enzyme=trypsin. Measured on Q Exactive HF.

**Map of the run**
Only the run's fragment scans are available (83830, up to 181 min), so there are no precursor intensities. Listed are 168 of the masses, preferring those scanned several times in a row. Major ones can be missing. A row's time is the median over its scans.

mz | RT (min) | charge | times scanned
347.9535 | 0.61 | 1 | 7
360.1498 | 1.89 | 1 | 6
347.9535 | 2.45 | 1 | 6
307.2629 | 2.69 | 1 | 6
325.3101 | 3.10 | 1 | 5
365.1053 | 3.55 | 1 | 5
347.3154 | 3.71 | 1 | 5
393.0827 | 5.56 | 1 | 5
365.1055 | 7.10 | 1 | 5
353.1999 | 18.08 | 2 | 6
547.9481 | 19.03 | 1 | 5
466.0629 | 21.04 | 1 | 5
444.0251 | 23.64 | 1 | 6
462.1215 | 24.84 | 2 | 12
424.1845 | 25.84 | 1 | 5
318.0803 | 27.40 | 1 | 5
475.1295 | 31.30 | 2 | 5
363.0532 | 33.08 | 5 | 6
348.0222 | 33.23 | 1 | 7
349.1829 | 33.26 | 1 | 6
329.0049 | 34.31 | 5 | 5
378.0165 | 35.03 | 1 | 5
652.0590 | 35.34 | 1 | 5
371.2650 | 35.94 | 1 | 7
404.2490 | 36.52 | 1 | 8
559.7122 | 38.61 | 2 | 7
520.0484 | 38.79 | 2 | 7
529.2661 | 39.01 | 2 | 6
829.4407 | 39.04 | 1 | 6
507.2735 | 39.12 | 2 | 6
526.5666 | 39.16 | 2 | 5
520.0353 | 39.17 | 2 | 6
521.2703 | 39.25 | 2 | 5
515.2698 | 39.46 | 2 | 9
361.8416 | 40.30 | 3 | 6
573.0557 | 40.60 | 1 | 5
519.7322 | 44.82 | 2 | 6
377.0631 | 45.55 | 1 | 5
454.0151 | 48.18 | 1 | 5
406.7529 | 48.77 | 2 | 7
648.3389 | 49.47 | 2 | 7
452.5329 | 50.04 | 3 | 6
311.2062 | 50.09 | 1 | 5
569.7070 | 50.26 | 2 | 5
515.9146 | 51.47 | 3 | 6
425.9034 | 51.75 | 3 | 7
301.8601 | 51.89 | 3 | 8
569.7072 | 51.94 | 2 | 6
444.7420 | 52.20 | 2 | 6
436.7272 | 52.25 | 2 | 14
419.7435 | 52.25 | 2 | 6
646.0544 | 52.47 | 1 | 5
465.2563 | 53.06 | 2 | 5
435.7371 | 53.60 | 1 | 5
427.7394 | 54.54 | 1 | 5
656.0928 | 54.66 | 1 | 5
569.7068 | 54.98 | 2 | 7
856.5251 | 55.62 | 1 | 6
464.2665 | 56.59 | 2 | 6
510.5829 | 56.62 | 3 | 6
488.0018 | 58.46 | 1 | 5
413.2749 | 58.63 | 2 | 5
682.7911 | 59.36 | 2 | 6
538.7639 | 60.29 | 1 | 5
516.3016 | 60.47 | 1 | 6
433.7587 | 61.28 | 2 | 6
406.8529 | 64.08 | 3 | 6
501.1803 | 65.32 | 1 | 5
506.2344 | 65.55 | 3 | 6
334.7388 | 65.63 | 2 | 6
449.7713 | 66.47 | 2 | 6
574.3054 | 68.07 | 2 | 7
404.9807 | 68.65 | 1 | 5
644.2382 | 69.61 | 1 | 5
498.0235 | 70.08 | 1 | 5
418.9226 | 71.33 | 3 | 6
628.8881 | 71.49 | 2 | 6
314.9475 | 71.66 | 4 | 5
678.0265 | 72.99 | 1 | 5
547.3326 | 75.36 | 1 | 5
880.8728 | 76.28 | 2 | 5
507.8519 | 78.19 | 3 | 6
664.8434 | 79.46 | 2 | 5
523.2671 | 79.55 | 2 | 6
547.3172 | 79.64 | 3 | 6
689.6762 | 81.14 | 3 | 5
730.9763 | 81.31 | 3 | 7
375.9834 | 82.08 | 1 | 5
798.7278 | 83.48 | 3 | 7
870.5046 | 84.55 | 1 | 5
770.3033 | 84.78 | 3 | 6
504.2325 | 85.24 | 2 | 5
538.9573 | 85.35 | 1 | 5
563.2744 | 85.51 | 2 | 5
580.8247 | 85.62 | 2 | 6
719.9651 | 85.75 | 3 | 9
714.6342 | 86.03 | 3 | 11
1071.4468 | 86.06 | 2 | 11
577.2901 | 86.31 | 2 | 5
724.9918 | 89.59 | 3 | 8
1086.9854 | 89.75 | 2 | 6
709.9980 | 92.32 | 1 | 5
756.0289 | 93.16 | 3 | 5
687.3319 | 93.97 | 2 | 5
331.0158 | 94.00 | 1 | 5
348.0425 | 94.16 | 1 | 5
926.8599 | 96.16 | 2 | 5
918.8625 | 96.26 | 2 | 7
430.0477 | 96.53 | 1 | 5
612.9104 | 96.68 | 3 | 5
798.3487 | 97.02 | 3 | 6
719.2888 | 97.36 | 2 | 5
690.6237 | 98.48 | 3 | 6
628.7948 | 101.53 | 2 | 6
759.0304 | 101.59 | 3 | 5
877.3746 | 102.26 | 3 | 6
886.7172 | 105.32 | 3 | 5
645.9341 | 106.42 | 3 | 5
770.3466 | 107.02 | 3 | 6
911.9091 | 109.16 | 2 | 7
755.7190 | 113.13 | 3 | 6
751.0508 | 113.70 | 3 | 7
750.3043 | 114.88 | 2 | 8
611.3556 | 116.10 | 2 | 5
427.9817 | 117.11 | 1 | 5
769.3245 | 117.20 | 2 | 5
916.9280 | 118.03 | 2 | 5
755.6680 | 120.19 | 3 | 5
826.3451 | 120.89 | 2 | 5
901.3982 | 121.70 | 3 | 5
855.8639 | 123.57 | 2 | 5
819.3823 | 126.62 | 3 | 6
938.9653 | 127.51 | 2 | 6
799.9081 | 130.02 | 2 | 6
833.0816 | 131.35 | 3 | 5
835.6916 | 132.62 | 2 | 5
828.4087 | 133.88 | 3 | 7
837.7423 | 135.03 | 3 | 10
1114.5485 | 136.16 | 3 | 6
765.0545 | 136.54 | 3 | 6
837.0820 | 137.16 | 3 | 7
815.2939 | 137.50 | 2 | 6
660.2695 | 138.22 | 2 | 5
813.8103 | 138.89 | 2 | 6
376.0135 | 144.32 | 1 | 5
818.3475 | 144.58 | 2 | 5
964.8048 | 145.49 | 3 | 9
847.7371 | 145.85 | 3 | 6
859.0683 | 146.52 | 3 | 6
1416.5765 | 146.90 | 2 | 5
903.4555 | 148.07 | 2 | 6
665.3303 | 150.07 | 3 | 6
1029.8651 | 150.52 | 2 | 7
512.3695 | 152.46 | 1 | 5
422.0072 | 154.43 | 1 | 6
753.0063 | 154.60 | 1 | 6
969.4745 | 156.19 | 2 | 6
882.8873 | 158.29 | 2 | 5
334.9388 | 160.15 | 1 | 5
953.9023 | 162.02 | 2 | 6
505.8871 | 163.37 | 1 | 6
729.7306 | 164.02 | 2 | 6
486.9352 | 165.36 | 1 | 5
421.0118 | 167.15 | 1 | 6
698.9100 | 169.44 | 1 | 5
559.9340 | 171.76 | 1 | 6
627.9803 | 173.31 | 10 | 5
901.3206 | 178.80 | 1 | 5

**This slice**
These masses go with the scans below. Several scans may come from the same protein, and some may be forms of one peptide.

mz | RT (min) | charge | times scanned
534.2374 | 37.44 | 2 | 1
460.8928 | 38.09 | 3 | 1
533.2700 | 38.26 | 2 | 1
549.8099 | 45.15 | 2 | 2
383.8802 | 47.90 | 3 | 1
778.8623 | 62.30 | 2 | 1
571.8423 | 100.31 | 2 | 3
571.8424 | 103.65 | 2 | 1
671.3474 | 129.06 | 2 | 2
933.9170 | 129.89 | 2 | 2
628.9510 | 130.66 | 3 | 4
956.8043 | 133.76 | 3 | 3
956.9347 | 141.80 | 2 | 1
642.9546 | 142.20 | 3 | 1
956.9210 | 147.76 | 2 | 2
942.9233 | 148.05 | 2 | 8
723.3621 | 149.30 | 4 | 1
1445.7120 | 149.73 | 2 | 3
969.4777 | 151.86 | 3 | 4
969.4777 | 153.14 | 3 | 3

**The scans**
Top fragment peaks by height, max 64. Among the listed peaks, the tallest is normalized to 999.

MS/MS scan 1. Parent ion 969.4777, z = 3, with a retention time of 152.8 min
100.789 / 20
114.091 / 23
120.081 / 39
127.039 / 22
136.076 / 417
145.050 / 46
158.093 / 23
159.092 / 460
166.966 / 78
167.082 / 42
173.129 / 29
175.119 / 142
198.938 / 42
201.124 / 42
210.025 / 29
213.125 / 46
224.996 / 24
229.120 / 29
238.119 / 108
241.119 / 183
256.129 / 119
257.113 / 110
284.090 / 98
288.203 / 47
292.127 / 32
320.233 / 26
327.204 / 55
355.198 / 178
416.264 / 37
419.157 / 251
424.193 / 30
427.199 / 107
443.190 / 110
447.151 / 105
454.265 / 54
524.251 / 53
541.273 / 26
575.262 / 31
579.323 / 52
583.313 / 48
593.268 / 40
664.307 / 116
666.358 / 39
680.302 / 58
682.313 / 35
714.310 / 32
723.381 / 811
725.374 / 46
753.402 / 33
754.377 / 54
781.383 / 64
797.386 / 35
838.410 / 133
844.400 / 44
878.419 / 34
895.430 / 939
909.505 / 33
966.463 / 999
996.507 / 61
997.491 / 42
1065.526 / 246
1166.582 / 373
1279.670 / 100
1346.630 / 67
Matched peaks: 114.091 -> a1; 136.076 -> imm(Y); 158.093 -> y1-NH3; 159.092 -> imm(W); 173.129 -> int TV-CO; 175.119 -> y1; 201.124 -> int TV; 229.120 -> a2; 238.119 -> int PSA-H2O; 256.129 -> int PSA; 257.113 -> b2; 288.203 -> y2; 292.127 -> int YQ; 355.198 -> int PSAV; 416.264 -> y3; 443.190 -> b3; 454.265 -> int PSAVV; 579.323 -> y4; 583.313 -> int PSAVVE; 666.358 -> y5; 680.302 -> b6-H2O; 723.381 -> y6; 797.386 -> b7; 838.410 -> y7; 895.430 -> y8; 966.463 -> y9; 997.491 -> y21-NH3²⁺; 1065.526 -> y10; 1166.582 -> y11; 1279.670 -> y12
Putative peptide: [Acetyl]-VDWPSAVVEGGSSGSGLLTVAGDGSYQLR (75%); or none of these (25%)

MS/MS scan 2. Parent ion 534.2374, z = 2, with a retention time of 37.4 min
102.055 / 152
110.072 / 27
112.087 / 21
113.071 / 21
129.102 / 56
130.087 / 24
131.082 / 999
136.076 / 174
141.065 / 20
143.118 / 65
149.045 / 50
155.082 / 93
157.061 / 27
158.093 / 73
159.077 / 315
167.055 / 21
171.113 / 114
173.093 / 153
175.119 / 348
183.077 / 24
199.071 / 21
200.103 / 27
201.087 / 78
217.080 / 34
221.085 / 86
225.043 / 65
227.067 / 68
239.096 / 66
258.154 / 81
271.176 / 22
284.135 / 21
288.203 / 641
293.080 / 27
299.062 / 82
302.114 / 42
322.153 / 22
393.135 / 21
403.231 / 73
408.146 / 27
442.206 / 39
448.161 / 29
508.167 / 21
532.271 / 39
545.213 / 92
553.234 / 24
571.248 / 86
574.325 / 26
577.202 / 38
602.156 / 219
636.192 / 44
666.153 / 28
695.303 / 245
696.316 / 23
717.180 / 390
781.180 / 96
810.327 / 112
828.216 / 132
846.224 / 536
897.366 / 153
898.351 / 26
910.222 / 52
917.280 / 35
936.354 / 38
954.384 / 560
Matched peaks: 102.055 -> imm(E); 112.087 -> imm(R-NH3); 143.118 -> a2; 158.093 -> y1-NH3; 171.113 -> b2; 175.119 -> y1; 271.176 -> y2-NH3; 288.203 -> y2; 403.231 -> y3; 532.271 -> y4; 695.303 -> y5; 810.327 -> y6; 897.366 -> y7; 954.384 -> y8
Putative peptide: LGSDM[Dioxidation]EDLR (90%)

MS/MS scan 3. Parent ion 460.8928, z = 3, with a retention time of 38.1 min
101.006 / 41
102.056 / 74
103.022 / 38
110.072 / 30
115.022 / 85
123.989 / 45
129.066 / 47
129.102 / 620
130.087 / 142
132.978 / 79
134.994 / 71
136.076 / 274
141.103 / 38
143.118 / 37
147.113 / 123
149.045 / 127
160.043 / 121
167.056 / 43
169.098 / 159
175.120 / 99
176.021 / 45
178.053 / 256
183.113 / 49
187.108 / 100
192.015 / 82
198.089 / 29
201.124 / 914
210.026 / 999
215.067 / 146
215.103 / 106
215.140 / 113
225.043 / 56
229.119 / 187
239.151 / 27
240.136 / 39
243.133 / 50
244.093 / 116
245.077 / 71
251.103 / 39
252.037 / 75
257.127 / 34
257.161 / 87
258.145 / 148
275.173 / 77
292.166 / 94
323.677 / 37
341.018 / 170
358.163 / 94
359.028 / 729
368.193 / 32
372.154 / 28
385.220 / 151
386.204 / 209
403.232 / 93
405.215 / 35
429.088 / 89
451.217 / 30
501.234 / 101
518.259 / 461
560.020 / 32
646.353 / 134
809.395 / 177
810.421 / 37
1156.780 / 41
Matched peaks: 102.056 -> imm(E); 129.102 -> y1-H2O; 130.087 -> y1-NH3; 136.076 -> imm(Y); 147.113 -> y1; 187.108 -> a2; 215.103 -> b2; 257.161 -> y2-H2O; 258.145 -> y2-NH3; 275.173 -> y2; 323.677 -> y5²⁺; 358.163 -> int DLE; 372.154 -> int N[Deamidated]QQ; 385.220 -> y3-H2O; 386.204 -> y3-NH3; 403.232 -> y3; 405.215 -> y6²⁺; 501.234 -> y4-NH3; 518.259 -> y4; 646.353 -> y5
Putative peptide: VDLEDYKN[Deamidated]QQK (98%)

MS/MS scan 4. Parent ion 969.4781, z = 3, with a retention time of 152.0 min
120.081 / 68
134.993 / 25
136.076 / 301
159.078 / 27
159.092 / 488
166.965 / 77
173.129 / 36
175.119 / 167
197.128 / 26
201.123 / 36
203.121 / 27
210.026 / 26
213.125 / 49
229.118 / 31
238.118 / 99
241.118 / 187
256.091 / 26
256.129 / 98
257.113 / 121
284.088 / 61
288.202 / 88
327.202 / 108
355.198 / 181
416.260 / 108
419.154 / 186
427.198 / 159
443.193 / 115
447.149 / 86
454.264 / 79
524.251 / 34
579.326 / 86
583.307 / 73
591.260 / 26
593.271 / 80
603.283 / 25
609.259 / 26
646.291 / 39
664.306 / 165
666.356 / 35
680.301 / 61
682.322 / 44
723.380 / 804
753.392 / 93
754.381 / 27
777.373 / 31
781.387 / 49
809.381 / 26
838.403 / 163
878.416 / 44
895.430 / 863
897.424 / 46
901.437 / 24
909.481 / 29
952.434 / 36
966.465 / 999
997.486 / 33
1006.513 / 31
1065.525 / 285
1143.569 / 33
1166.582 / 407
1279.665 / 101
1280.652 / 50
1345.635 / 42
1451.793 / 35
Matched peaks: 136.076 -> imm(Y); 159.078 -> int SA; 159.092 -> imm(W); 173.129 -> int TV-CO; 175.119 -> y1; 201.123 -> int TV; 229.118 -> a2; 238.118 -> int PSA-H2O; 256.129 -> int PSA; 257.113 -> b2; 288.202 -> y2; 355.198 -> int PSAV; 416.260 -> y3; 443.193 -> b3; 454.264 -> int PSAVV; 579.326 -> y4; 583.307 -> int PSAVVE; 609.259 -> b5-H2O; 666.356 -> y5; 680.301 -> b6-H2O; 723.380 -> y6; 838.403 -> y7; 895.430 -> y8; 966.465 -> y9; 997.486 -> y21-NH3²⁺; 1065.525 -> y10; 1166.582 -> y11; 1279.665 -> y12
Putative peptide: [Acetyl]-VDWPSAVVEGGSSGSGLLTVAGDGSYQLR (80%); or none of these (20%)

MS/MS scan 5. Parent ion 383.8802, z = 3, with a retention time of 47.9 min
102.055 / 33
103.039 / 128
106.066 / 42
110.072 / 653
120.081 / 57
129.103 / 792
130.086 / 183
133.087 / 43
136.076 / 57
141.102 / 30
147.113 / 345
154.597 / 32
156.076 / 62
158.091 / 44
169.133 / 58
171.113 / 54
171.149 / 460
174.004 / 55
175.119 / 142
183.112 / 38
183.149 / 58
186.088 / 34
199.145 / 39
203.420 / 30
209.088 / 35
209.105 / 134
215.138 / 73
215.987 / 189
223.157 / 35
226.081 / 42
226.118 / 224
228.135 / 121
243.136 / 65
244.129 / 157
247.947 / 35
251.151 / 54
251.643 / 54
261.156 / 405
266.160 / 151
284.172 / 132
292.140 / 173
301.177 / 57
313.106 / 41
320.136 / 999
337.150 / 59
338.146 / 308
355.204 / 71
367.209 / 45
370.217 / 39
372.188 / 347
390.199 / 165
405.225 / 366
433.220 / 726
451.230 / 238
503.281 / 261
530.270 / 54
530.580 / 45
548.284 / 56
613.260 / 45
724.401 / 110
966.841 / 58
Matched peaks: 102.055 -> a1; 110.072 -> imm(H); 129.103 -> y1-H2O; 130.086 -> y1-NH3; 147.113 -> y1; 209.105 -> int AH; 215.138 -> int IE-CO; 223.157 -> int HL-CO; 226.118 -> b4²⁺; 243.136 -> int IE; 244.129 -> y2-NH3; 251.151 -> int HL; 261.156 -> y2; 320.136 -> b3-H2O; 338.146 -> b3; 372.188 -> y3-H2O; 390.199 -> y3; 433.220 -> b4-H2O; 451.230 -> b4; 503.281 -> y4; 530.270 -> b5-H2O; 548.284 -> b5
Putative peptide: EAHLPVIENK (99%)

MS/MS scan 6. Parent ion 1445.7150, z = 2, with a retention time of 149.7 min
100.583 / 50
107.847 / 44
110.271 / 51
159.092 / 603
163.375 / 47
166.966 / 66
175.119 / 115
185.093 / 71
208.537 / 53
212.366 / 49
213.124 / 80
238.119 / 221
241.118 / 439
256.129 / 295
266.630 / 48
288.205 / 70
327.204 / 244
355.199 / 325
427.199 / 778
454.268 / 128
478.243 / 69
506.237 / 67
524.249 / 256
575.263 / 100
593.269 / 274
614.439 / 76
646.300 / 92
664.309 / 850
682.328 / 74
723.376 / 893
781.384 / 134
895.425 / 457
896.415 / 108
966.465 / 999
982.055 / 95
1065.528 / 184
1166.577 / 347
Matched peaks: 159.092 -> imm(W); 175.119 -> y1; 185.093 -> int PS; 213.124 -> a2; 238.119 -> int PSA-H2O; 241.118 -> b2; 256.129 -> int PSA; 288.205 -> y2; 355.199 -> int PSAV; 427.199 -> b3; 454.268 -> int PSAVV; 506.237 -> b4-H2O; 524.249 -> b4; 593.269 -> b5-H2O; 664.309 -> b6-H2O; 682.328 -> b6; 723.376 -> y6; 781.384 -> b7; 895.425 -> y8; 966.465 -> y9; 1065.528 -> y10; 1166.577 -> y11
Putative peptide: [Delta:H(2)C(2)]-VDWPSAVVEGGSSGSGLLTVAGDGSYQLR (40%); or none of these (60%)

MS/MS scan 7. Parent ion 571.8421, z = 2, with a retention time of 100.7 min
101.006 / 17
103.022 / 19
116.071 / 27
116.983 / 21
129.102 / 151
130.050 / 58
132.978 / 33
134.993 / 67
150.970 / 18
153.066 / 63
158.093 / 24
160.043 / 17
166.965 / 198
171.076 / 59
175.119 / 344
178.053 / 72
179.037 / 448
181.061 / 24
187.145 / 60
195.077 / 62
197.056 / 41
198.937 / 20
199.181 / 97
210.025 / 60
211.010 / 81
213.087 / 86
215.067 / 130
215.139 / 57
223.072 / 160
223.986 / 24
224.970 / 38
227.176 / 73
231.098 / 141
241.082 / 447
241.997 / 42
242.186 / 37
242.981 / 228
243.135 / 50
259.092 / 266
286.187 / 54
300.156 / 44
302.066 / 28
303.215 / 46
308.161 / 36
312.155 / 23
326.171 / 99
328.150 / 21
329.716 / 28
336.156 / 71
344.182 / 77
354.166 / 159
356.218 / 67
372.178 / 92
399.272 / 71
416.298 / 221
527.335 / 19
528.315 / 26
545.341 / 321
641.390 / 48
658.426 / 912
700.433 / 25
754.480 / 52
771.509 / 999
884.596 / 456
Matched peaks: 130.050 -> a1; 158.093 -> y1-NH3; 175.119 -> y1; 187.145 -> int TL-CO; 199.181 -> int LL-CO; 215.139 -> int TL; 227.176 -> int LL; 231.098 -> a2; 241.082 -> b2-H2O; 242.186 -> int LK; 243.135 -> int LE; 259.092 -> b2; 286.187 -> y2-NH3; 303.215 -> y2; 329.716 -> y5²⁺; 344.182 -> a3; 354.166 -> b3-H2O; 356.218 -> int LLE; 372.178 -> b3; 399.272 -> y3-NH3; 416.298 -> y3; 527.335 -> y4-H2O; 528.315 -> y4-NH3; 545.341 -> y4; 658.426 -> y5; 754.480 -> y6-NH3; 771.509 -> y6; 884.596 -> y7
Putative peptide: [Acetyl]-DTLLLELKR (85%); or none of these (15%)

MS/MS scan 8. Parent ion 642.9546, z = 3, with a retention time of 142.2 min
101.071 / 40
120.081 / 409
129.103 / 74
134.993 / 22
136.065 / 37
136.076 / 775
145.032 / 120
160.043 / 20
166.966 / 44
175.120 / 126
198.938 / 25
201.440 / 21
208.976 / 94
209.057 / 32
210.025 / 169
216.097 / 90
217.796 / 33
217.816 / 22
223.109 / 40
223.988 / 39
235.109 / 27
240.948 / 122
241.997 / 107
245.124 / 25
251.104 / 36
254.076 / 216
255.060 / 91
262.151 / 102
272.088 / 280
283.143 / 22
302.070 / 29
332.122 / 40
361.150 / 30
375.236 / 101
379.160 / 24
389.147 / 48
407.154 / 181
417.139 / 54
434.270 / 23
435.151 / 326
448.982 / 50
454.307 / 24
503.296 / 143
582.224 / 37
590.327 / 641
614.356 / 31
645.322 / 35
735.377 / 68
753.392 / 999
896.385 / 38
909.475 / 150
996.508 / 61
Matched peaks: 101.071 -> imm(Q); 120.081 -> imm(F); 136.076 -> imm(Y); 175.120 -> y1; 216.097 -> int SQ; 223.109 -> int YS-CO; 235.109 -> int FS; 245.124 -> y2-NH3; 251.104 -> int YS; 254.076 -> b2-H2O; 255.060 -> b2-NH3; 262.151 -> y2; 272.088 -> b2; 361.150 -> int YSQ-H2O; 375.236 -> y3; 379.160 -> int YSQ; 407.154 -> a3; 417.139 -> b3-H2O; 435.151 -> b3; 503.296 -> y4; 582.224 -> b4; 590.327 -> y5; 735.377 -> y6-H2O; 753.392 -> y6; 909.475 -> y8; 996.508 -> y9
Putative peptide: [Acetyl]-NDYFSDFSGVYSQISR (80%); or none of these (20%)

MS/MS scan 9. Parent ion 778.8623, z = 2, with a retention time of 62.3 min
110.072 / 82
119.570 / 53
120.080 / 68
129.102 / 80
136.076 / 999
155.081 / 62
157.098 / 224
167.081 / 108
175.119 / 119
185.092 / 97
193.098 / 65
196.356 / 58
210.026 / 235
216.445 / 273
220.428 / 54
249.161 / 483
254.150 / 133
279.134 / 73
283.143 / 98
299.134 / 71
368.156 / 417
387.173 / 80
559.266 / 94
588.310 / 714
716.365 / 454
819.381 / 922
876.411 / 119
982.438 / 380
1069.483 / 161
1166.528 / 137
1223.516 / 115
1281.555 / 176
Matched peaks: 136.076 -> imm(Y); 155.081 -> int GP; 157.098 -> int PS-CO; 167.081 -> int PS-H2O; 175.119 -> y1; 185.092 -> int PS; 249.161 -> a2; 299.134 -> int GGPS; 588.310 -> y5; 716.365 -> y7; 819.381 -> y8; 982.438 -> y9; 1069.483 -> y10; 1166.528 -> y11
Putative peptide: LYGGPSYCGAPTSQR (90%)

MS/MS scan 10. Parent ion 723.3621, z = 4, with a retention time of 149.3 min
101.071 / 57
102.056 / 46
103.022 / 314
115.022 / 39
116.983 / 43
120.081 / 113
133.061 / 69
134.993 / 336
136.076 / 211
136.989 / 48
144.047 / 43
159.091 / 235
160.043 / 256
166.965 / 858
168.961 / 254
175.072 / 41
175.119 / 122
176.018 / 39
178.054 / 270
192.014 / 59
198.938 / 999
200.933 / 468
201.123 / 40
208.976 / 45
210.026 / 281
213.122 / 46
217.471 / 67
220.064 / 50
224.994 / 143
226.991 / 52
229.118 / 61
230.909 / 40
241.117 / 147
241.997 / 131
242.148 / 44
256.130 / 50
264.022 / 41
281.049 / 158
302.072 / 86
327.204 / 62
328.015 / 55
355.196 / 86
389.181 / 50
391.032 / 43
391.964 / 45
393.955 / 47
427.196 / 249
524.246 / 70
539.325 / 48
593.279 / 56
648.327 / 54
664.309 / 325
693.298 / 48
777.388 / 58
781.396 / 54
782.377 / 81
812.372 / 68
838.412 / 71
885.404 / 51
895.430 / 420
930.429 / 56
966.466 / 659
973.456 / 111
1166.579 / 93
Matched peaks: 101.071 -> imm(Q); 102.056 -> imm(E); 136.076 -> imm(Y); 159.091 -> imm(W); 175.119 -> y1; 213.122 -> a2; 241.117 -> b2; 256.130 -> int PSA; 355.196 -> int PSAV; 427.196 -> b3; 524.246 -> b4; 593.279 -> b5-H2O; 664.309 -> b6-H2O; 781.396 -> b7; 838.412 -> y7; 895.430 -> y8; 966.466 -> y9; 1166.579 -> y11
Putative peptide: [Delta:H(2)C(2)]-VDWPSAVVEGGSSGSGLLTVAGDGSYQLR (40%); or none of these (60%)

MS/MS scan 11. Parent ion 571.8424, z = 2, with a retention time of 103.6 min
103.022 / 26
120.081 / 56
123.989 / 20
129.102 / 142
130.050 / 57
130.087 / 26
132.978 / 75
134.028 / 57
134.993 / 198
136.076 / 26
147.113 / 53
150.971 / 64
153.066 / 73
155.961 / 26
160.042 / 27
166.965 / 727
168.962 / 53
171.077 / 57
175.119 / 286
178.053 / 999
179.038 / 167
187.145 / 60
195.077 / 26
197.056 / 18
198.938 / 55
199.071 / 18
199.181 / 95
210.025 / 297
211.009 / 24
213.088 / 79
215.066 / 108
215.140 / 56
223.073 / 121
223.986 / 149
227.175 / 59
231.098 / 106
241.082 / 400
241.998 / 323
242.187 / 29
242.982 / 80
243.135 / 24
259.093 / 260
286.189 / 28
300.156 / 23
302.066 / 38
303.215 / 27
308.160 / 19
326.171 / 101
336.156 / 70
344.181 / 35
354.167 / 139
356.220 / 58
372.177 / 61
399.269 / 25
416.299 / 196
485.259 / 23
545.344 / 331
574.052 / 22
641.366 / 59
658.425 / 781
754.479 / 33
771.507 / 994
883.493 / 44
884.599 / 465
The same precursor as scan 7, but 3 min later. The peaks in common include that scan's b3, y1, y2, y3, y4, y5, y6 and y7.
Matched peaks: 130.050 -> a1; 175.119 -> y1; 187.145 -> int TL-CO; 199.181 -> int LL-CO; 215.140 -> int TL; 227.175 -> int LL; 231.098 -> a2; 241.082 -> b2-H2O; 242.187 -> int LK; 243.135 -> int LE; 259.093 -> b2; 286.189 -> y2-NH3; 303.215 -> y2; 344.181 -> a3; 354.167 -> b3-H2O; 356.220 -> int LLE; 372.177 -> b3; 399.269 -> y3-NH3; 416.299 -> y3; 485.259 -> b4; 545.344 -> y4; 658.425 -> y5; 754.479 -> y6-NH3; 771.507 -> y6; 884.599 -> y7
Putative peptide: [Acetyl]-DTLLLELKR (80%); or none of these (20%)

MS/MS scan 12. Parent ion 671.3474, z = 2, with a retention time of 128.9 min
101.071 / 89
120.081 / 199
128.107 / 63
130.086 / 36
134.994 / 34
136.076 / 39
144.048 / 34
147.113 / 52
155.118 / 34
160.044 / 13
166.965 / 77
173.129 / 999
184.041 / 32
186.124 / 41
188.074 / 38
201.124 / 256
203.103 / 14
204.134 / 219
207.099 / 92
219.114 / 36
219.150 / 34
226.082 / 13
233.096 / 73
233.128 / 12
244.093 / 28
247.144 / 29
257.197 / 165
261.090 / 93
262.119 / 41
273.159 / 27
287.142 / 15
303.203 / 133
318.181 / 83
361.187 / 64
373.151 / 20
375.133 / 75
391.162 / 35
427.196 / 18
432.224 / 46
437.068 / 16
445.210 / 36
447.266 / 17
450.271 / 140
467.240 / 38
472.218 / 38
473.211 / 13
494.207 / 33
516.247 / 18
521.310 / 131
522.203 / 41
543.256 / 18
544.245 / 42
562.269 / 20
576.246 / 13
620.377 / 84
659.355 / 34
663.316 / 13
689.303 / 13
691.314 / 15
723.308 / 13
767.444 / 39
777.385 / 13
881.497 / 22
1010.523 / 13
Matched peaks: 120.081 -> imm(F); 130.086 -> y1-NH3; 147.113 -> y1; 173.129 -> a2; 186.124 -> y2-H2O; 201.124 -> b2; 204.134 -> y2; 219.114 -> int AF; 219.150 -> int FV-CO; 226.082 -> int EN-H2O; 233.096 -> int ME-CO; 244.093 -> int EN; 247.144 -> int FV; 261.090 -> int ME; 262.119 -> int NF; 303.203 -> y3; 318.181 -> int FVA; 361.187 -> int NFV; 373.151 -> int ENF-H2O; 375.133 -> int MEN; 391.162 -> int ENF; 432.224 -> int NFVA; 450.271 -> y4; 521.310 -> y5; 522.203 -> int MENF; 620.377 -> y6; 767.444 -> y7; 881.497 -> y8; 1010.523 -> y9
Putative peptide: TVMENFVAFVGK (99%)

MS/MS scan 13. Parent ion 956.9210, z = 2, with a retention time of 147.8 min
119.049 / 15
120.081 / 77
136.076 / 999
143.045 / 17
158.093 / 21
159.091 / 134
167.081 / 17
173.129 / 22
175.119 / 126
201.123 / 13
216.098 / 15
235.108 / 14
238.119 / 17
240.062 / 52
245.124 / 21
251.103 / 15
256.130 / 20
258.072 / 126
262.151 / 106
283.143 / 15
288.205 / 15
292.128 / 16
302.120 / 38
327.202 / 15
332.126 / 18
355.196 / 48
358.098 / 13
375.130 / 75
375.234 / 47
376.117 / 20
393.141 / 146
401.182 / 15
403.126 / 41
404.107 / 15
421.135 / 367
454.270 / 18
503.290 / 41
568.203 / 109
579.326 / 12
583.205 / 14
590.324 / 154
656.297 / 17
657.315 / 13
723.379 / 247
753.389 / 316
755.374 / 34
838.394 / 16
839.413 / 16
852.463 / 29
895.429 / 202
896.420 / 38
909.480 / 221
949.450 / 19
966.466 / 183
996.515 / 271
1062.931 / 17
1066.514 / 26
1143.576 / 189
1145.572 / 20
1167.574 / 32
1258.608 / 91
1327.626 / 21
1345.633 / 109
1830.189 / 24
Matched peaks: 120.081 -> imm(F); 136.076 -> imm(Y); 143.045 -> b1; 158.093 -> y1-NH3; 173.129 -> int IS-CO; 175.119 -> y1; 201.123 -> int IS; 216.098 -> int SQ; 235.108 -> int FS; 240.062 -> b2-H2O; 245.124 -> y2-NH3; 251.103 -> int YS; 258.072 -> b2; 262.151 -> y2; 292.128 -> int FSG; 375.234 -> y3; 393.141 -> a3; 403.126 -> b3-H2O; 404.107 -> b3-NH3; 421.135 -> b3; 503.290 -> y4; 568.203 -> b4; 590.324 -> y5; 753.389 -> y6; 852.463 -> y7; 909.480 -> y8; 996.515 -> y9; 1143.576 -> y10; 1258.608 -> y11; 1327.626 -> y12-H2O; 1345.633 -> y12
Putative peptide: [Formyl]-NDYFSDFSGVYSQISR (85%); or none of these (15%)

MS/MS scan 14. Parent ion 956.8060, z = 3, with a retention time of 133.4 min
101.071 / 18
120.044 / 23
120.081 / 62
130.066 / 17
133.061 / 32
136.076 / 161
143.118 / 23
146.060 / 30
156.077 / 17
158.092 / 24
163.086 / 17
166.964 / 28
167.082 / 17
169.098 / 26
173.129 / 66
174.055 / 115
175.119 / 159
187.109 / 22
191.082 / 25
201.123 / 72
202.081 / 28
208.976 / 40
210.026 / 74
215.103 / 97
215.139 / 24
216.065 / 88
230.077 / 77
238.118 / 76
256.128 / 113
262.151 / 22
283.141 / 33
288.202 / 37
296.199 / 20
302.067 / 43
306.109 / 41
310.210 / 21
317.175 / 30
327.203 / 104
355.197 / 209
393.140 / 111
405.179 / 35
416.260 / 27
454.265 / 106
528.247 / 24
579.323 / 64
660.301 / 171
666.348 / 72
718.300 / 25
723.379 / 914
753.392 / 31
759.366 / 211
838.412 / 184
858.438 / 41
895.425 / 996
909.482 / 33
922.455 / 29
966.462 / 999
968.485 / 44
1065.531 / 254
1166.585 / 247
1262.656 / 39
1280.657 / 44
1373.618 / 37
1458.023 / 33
Matched peaks: 101.071 -> imm(Q); 136.076 -> imm(Y); 158.092 -> y1-NH3; 173.129 -> int TV-CO; 175.119 -> y1; 187.109 -> a2; 201.123 -> int TV; 202.081 -> int GGS; 215.103 -> b2; 215.139 -> int LT; 230.077 -> int GDG; 238.118 -> int PSA-H2O; 256.128 -> int PSA; 288.202 -> y2; 306.109 -> int DW[Trp->Kynurenin]; 355.197 -> int PSAV; 405.179 -> b3; 416.260 -> y3; 454.265 -> int PSAVV; 579.323 -> y4; 660.301 -> b6; 666.348 -> y5; 723.379 -> y6; 759.366 -> b7; 838.412 -> y7; 858.438 -> b8; 895.425 -> y8; 966.462 -> y9; 1065.531 -> y10; 1166.585 -> y11; 1262.656 -> y12-NH3
Putative peptide: VDW[Trp->Kynurenin]PSAVVEGGSSGSGLLTVAGDGSYQLR (90%)

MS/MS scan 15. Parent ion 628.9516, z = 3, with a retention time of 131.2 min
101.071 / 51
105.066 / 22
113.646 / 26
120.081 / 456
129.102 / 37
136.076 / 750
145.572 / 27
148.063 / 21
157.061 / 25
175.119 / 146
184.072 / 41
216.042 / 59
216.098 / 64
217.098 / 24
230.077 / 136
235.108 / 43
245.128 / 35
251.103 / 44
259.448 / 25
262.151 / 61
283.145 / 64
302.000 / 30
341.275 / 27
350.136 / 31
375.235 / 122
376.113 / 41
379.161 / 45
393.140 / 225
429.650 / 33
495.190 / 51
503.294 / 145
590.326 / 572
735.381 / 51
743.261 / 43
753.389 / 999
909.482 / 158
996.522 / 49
Relative to scan 13, the neutral mass is about 27.99 Da lighter. Shared peaks include that scan's y1, y2, y3, y4, y5, y6 and y8. Moved by the same mass: that scan's b2 to 230.077, b3 to 393.140.
Matched peaks: 101.071 -> imm(Q); 120.081 -> imm(F); 136.076 -> imm(Y); 175.119 -> y1; 216.098 -> int SQ; 217.098 -> int FS-H2O; 230.077 -> b2; 235.108 -> int FS; 251.103 -> int YS; 262.151 -> y2; 350.136 -> int FSD; 375.235 -> y3; 376.113 -> b3-NH3; 379.161 -> int YSQ; 393.140 -> b3; 503.294 -> y4; 590.326 -> y5; 735.381 -> y6-H2O; 753.389 -> y6; 909.482 -> y8
Putative peptide: NDYFSDFSGVYSQISR (99%)

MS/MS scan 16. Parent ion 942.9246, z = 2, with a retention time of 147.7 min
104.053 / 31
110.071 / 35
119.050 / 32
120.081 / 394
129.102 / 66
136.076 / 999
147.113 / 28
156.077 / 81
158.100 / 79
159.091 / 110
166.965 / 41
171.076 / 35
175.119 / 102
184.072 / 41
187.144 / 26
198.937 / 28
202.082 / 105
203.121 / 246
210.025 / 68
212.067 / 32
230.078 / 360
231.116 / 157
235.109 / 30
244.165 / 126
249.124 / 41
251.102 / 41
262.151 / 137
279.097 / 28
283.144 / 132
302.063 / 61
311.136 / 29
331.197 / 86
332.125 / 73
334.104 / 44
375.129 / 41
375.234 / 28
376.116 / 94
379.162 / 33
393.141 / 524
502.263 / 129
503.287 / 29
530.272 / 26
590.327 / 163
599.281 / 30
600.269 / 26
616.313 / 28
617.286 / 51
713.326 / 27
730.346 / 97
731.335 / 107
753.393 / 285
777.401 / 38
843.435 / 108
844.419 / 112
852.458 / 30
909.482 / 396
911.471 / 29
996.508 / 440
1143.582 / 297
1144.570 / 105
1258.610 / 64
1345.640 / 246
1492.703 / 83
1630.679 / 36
The same neutral mass as scan 15, at another charge, but 17 min later. The peaks in common include that scan's b3, y1, y2, y3, y4, y5, y6 and y8.
Matched peaks: 120.081 -> imm(F); 136.076 -> imm(Y); 175.119 -> y1; 202.082 -> a2; 212.067 -> b2-H2O; 230.078 -> b2; 235.109 -> int FS; 251.102 -> int YS; 262.151 -> y2; 279.097 -> int DY; 375.129 -> b3-H2O; 375.234 -> y3; 376.116 -> b3-NH3; 379.162 -> int YSQ; 393.141 -> b3; 503.287 -> y4; 590.327 -> y5; 753.393 -> y6; 852.458 -> y7; 909.482 -> y8; 996.508 -> y9; 1143.582 -> y10; 1258.610 -> y11; 1345.640 -> y12; 1492.703 -> y13
Putative peptide: NDYFSDFSGVYSQISR (99%)

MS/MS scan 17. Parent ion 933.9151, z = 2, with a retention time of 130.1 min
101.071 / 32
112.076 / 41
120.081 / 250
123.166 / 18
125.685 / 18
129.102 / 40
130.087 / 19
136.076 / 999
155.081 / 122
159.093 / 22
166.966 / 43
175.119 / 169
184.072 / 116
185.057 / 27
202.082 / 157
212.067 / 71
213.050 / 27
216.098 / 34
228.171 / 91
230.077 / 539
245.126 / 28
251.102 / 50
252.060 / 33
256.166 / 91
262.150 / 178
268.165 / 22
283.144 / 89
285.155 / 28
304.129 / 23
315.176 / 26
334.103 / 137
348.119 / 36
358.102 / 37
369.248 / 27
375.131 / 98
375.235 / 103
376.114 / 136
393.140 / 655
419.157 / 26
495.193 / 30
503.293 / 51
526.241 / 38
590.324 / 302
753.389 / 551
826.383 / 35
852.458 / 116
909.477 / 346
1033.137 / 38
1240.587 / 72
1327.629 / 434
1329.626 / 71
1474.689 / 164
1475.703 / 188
Relative to scan 15, this peptide measures about 18.02 Da lighter. The peaks in common include scan 15's b3, y1, y2, y3, y4, y5, y6 and y8.
Matched peaks: 101.071 -> imm(Q); 120.081 -> imm(F); 136.076 -> imm(Y); 175.119 -> y1; 185.057 -> int SD[Dehydrated]; 202.082 -> a2; 212.067 -> b2-H2O; 213.050 -> b2-NH3; 216.098 -> int SQ; 230.077 -> b2; 245.126 -> y2-NH3; 251.102 -> int YS; 262.150 -> y2; 375.131 -> b3-H2O; 375.235 -> y3; 376.114 -> b3-NH3; 393.140 -> b3; 419.157 -> int SD[Dehydrated]FS; 503.293 -> y4; 590.324 -> y5; 753.389 -> y6; 852.458 -> y7; 909.477 -> y8; 1240.587 -> y11; 1327.629 -> y12; 1474.689 -> y13; 1475.703 -> y13 M+1
Putative peptide: NDYFSD[Dehydrated]FSGVYSQISR (70%); or NDYFSDFS[Dehydrated]GVYSQISR (20%); or none of these (10%)
The peaks do not settle the modification site.

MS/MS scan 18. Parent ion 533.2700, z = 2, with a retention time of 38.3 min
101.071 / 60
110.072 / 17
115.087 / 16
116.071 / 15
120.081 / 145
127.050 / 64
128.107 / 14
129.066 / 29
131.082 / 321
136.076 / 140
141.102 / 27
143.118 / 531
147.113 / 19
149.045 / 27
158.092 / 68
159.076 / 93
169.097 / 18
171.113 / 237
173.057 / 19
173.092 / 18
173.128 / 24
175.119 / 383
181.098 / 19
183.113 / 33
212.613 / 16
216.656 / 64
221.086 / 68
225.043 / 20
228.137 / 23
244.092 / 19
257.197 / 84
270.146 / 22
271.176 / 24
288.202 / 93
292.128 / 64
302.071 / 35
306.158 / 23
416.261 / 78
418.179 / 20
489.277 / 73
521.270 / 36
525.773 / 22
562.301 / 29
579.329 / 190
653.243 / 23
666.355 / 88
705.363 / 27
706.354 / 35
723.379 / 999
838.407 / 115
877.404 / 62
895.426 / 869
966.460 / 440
Relative to scan 14, this peptide measures about 1802.87 Da lighter. The peaks in common include that scan's y2, y3, y4, y5, y6, y7, y8 and y9.
Matched peaks: 101.071 -> imm(Q); 129.066 -> int AG; 136.076 -> imm(Y); 143.118 -> a2; 158.092 -> y1-NH3; 171.113 -> b2; 173.057 -> int GD; 175.119 -> y1; 228.137 -> b3; 244.092 -> int AGD; 271.176 -> y2-NH3; 288.202 -> y2; 292.128 -> int YQ; 416.261 -> y3; 562.301 -> y4-NH3; 579.329 -> y4; 666.355 -> y5; 705.363 -> y6-H2O; 706.354 -> y6-NH3; 723.379 -> y6; 838.407 -> y7; 877.404 -> y8-H2O; 895.426 -> y8; 966.460 -> y9
Putative peptide: VAGDGSYQLR (99%)

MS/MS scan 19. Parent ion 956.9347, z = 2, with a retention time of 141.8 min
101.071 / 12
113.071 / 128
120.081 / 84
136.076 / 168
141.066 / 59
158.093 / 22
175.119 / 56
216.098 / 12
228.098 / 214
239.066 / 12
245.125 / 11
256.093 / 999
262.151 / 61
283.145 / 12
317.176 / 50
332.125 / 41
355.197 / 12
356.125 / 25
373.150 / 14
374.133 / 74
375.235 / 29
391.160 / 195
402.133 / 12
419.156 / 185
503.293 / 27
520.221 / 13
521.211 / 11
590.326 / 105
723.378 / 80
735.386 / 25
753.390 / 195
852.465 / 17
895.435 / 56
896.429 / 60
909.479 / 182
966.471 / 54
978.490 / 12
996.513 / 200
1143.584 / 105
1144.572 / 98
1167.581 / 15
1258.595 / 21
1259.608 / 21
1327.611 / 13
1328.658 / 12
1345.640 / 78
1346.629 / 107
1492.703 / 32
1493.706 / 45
Relative to scan 16, the neutral mass is about 28.02 Da heavier. Recurring here: scan 16's y5, y6, y7, y8, y9, y10, y12 and y13.
Matched peaks: 101.071 -> imm(Q); 120.081 -> imm(F); 136.076 -> imm(Y); 158.093 -> y1-NH3; 175.119 -> y1; 245.125 -> y2-NH3; 262.151 -> y2; 375.235 -> y3; 503.293 -> y4; 590.326 -> y5; 735.386 -> y6-H2O; 753.390 -> y6; 852.465 -> y7; 909.479 -> y8; 996.513 -> y9; 1143.584 -> y10; 1345.640 -> y12; 1492.703 -> y13; 1493.706 -> y13 M+1
Putative peptide: [Dimethyl]-NDYFSDFSGVYSQISR (90%)

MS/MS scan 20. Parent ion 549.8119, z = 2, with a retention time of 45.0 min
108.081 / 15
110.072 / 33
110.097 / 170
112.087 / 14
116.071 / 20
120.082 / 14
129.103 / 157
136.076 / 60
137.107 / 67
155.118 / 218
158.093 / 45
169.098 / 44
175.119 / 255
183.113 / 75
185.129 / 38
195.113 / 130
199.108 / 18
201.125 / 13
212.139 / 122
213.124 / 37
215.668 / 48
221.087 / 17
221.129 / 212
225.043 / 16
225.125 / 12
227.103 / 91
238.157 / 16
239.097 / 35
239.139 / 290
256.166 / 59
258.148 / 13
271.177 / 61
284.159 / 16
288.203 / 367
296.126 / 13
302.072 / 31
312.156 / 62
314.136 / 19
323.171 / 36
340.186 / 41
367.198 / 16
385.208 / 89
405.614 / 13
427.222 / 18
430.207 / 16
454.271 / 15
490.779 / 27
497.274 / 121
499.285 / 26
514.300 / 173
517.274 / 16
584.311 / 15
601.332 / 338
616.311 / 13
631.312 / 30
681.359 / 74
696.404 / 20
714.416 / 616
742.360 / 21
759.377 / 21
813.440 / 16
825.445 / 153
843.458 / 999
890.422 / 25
Matched peaks: 112.087 -> imm(R-NH3); 158.093 -> y1-NH3; 175.119 -> y1; 199.108 -> int TP; 227.103 -> int PE; 238.157 -> b2-H2O; 239.139 -> b2-NH3; 256.166 -> b2; 258.148 -> int KE; 340.186 -> b6-NH3²⁺; 367.198 -> b3-H2O; 385.208 -> b3; 427.222 -> int TPEV; 584.311 -> y5-NH3; 601.332 -> y5; 714.416 -> y6; 843.458 -> y7
Putative peptide: [Delta:H(2)C(2)]-TKELTPEVR (70%); or none of these (30%)

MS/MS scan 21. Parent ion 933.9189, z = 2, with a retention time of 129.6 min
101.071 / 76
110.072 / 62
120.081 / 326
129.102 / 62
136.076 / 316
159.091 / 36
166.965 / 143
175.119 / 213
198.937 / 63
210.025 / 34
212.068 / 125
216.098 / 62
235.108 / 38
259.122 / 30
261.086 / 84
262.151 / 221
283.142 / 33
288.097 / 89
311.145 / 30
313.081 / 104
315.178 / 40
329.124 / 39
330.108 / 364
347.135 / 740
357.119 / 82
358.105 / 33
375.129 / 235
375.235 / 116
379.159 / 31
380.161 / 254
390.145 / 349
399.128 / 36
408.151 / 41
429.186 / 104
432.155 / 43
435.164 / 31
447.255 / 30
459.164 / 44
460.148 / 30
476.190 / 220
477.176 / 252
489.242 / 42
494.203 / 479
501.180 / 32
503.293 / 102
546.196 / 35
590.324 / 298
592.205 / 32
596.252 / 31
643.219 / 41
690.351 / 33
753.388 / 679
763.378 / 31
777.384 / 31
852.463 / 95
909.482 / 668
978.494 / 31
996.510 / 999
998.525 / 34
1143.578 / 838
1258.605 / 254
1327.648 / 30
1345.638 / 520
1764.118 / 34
Compared with scan 15, this peptide measures about 18.01 Da lighter. Shared peaks include that scan's y1, y2, y3, y4, y5, y6 and y8. Shifted by that mass: scan 15's b2 to 212.068, b3 to 375.129.
Matched peaks: 101.071 -> imm(Q); 120.081 -> imm(F); 136.076 -> imm(Y); 175.119 -> y1; 212.068 -> b2; 216.098 -> int SQ; 235.108 -> int FS; 261.086 -> int D[Dehydrated]Y; 262.151 -> y2; 347.135 -> a3; 357.119 -> b3-H2O; 358.105 -> b3-NH3; 375.129 -> b3; 375.235 -> y3; 379.159 -> int YSQ; 503.293 -> y4; 590.324 -> y5; 592.205 -> b5-NH3; 753.388 -> y6; 852.463 -> y7; 909.482 -> y8; 978.494 -> y9-H2O; 996.510 -> y9; 1143.578 -> y10; 1258.605 -> y11; 1345.638 -> y12
Putative peptide: ND[Dehydrated]YFSDFSGVYSQISR (90%)

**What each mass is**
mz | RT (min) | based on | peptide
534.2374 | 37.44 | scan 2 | LGSDM[Dioxidation]EDLR
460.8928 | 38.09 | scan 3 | VDLEDYKN[Deamidated]QQK
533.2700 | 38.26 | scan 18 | VAGDGSYQLR
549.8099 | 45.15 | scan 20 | [Delta:H(2)C(2)]-TKELTPEVR (uncertain)
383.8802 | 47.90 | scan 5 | EAHLPVIENK
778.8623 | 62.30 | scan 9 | LYGGPSYCGAPTSQR
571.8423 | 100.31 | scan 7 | [Acetyl]-DTLLLELKR
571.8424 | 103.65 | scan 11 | [Acetyl]-DTLLLELKR (uncertain)
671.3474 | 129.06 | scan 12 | TVMENFVAFVGK
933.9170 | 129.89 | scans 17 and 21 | ND[Dehydrated]YFSDFSGVYSQISR
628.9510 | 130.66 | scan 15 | NDYFSDFSGVYSQISR
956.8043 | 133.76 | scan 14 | VDW[Trp->Kynurenin]PSAVVEGGSSGSGLLTVAGDGSYQLR
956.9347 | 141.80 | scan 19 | [Dimethyl]-NDYFSDFSGVYSQISR
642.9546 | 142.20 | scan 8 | [Acetyl]-NDYFSDFSGVYSQISR (uncertain)
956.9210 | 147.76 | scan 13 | [Formyl]-NDYFSDFSGVYSQISR
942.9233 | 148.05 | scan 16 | NDYFSDFSGVYSQISR
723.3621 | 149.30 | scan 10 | [Delta:H(2)C(2)]-VDWPSAVVEGGSSGSGLLTVAGDGSYQLR (only a guess)
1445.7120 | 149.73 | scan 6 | [Delta:H(2)C(2)]-VDWPSAVVEGGSSGSGLLTVAGDGSYQLR (only a guess)
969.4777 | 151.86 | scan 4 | [Acetyl]-VDWPSAVVEGGSSGSGLLTVAGDGSYQLR (uncertain)
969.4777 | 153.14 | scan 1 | [Acetyl]-VDWPSAVVEGGSSGSGLLTVAGDGSYQLR (uncertain)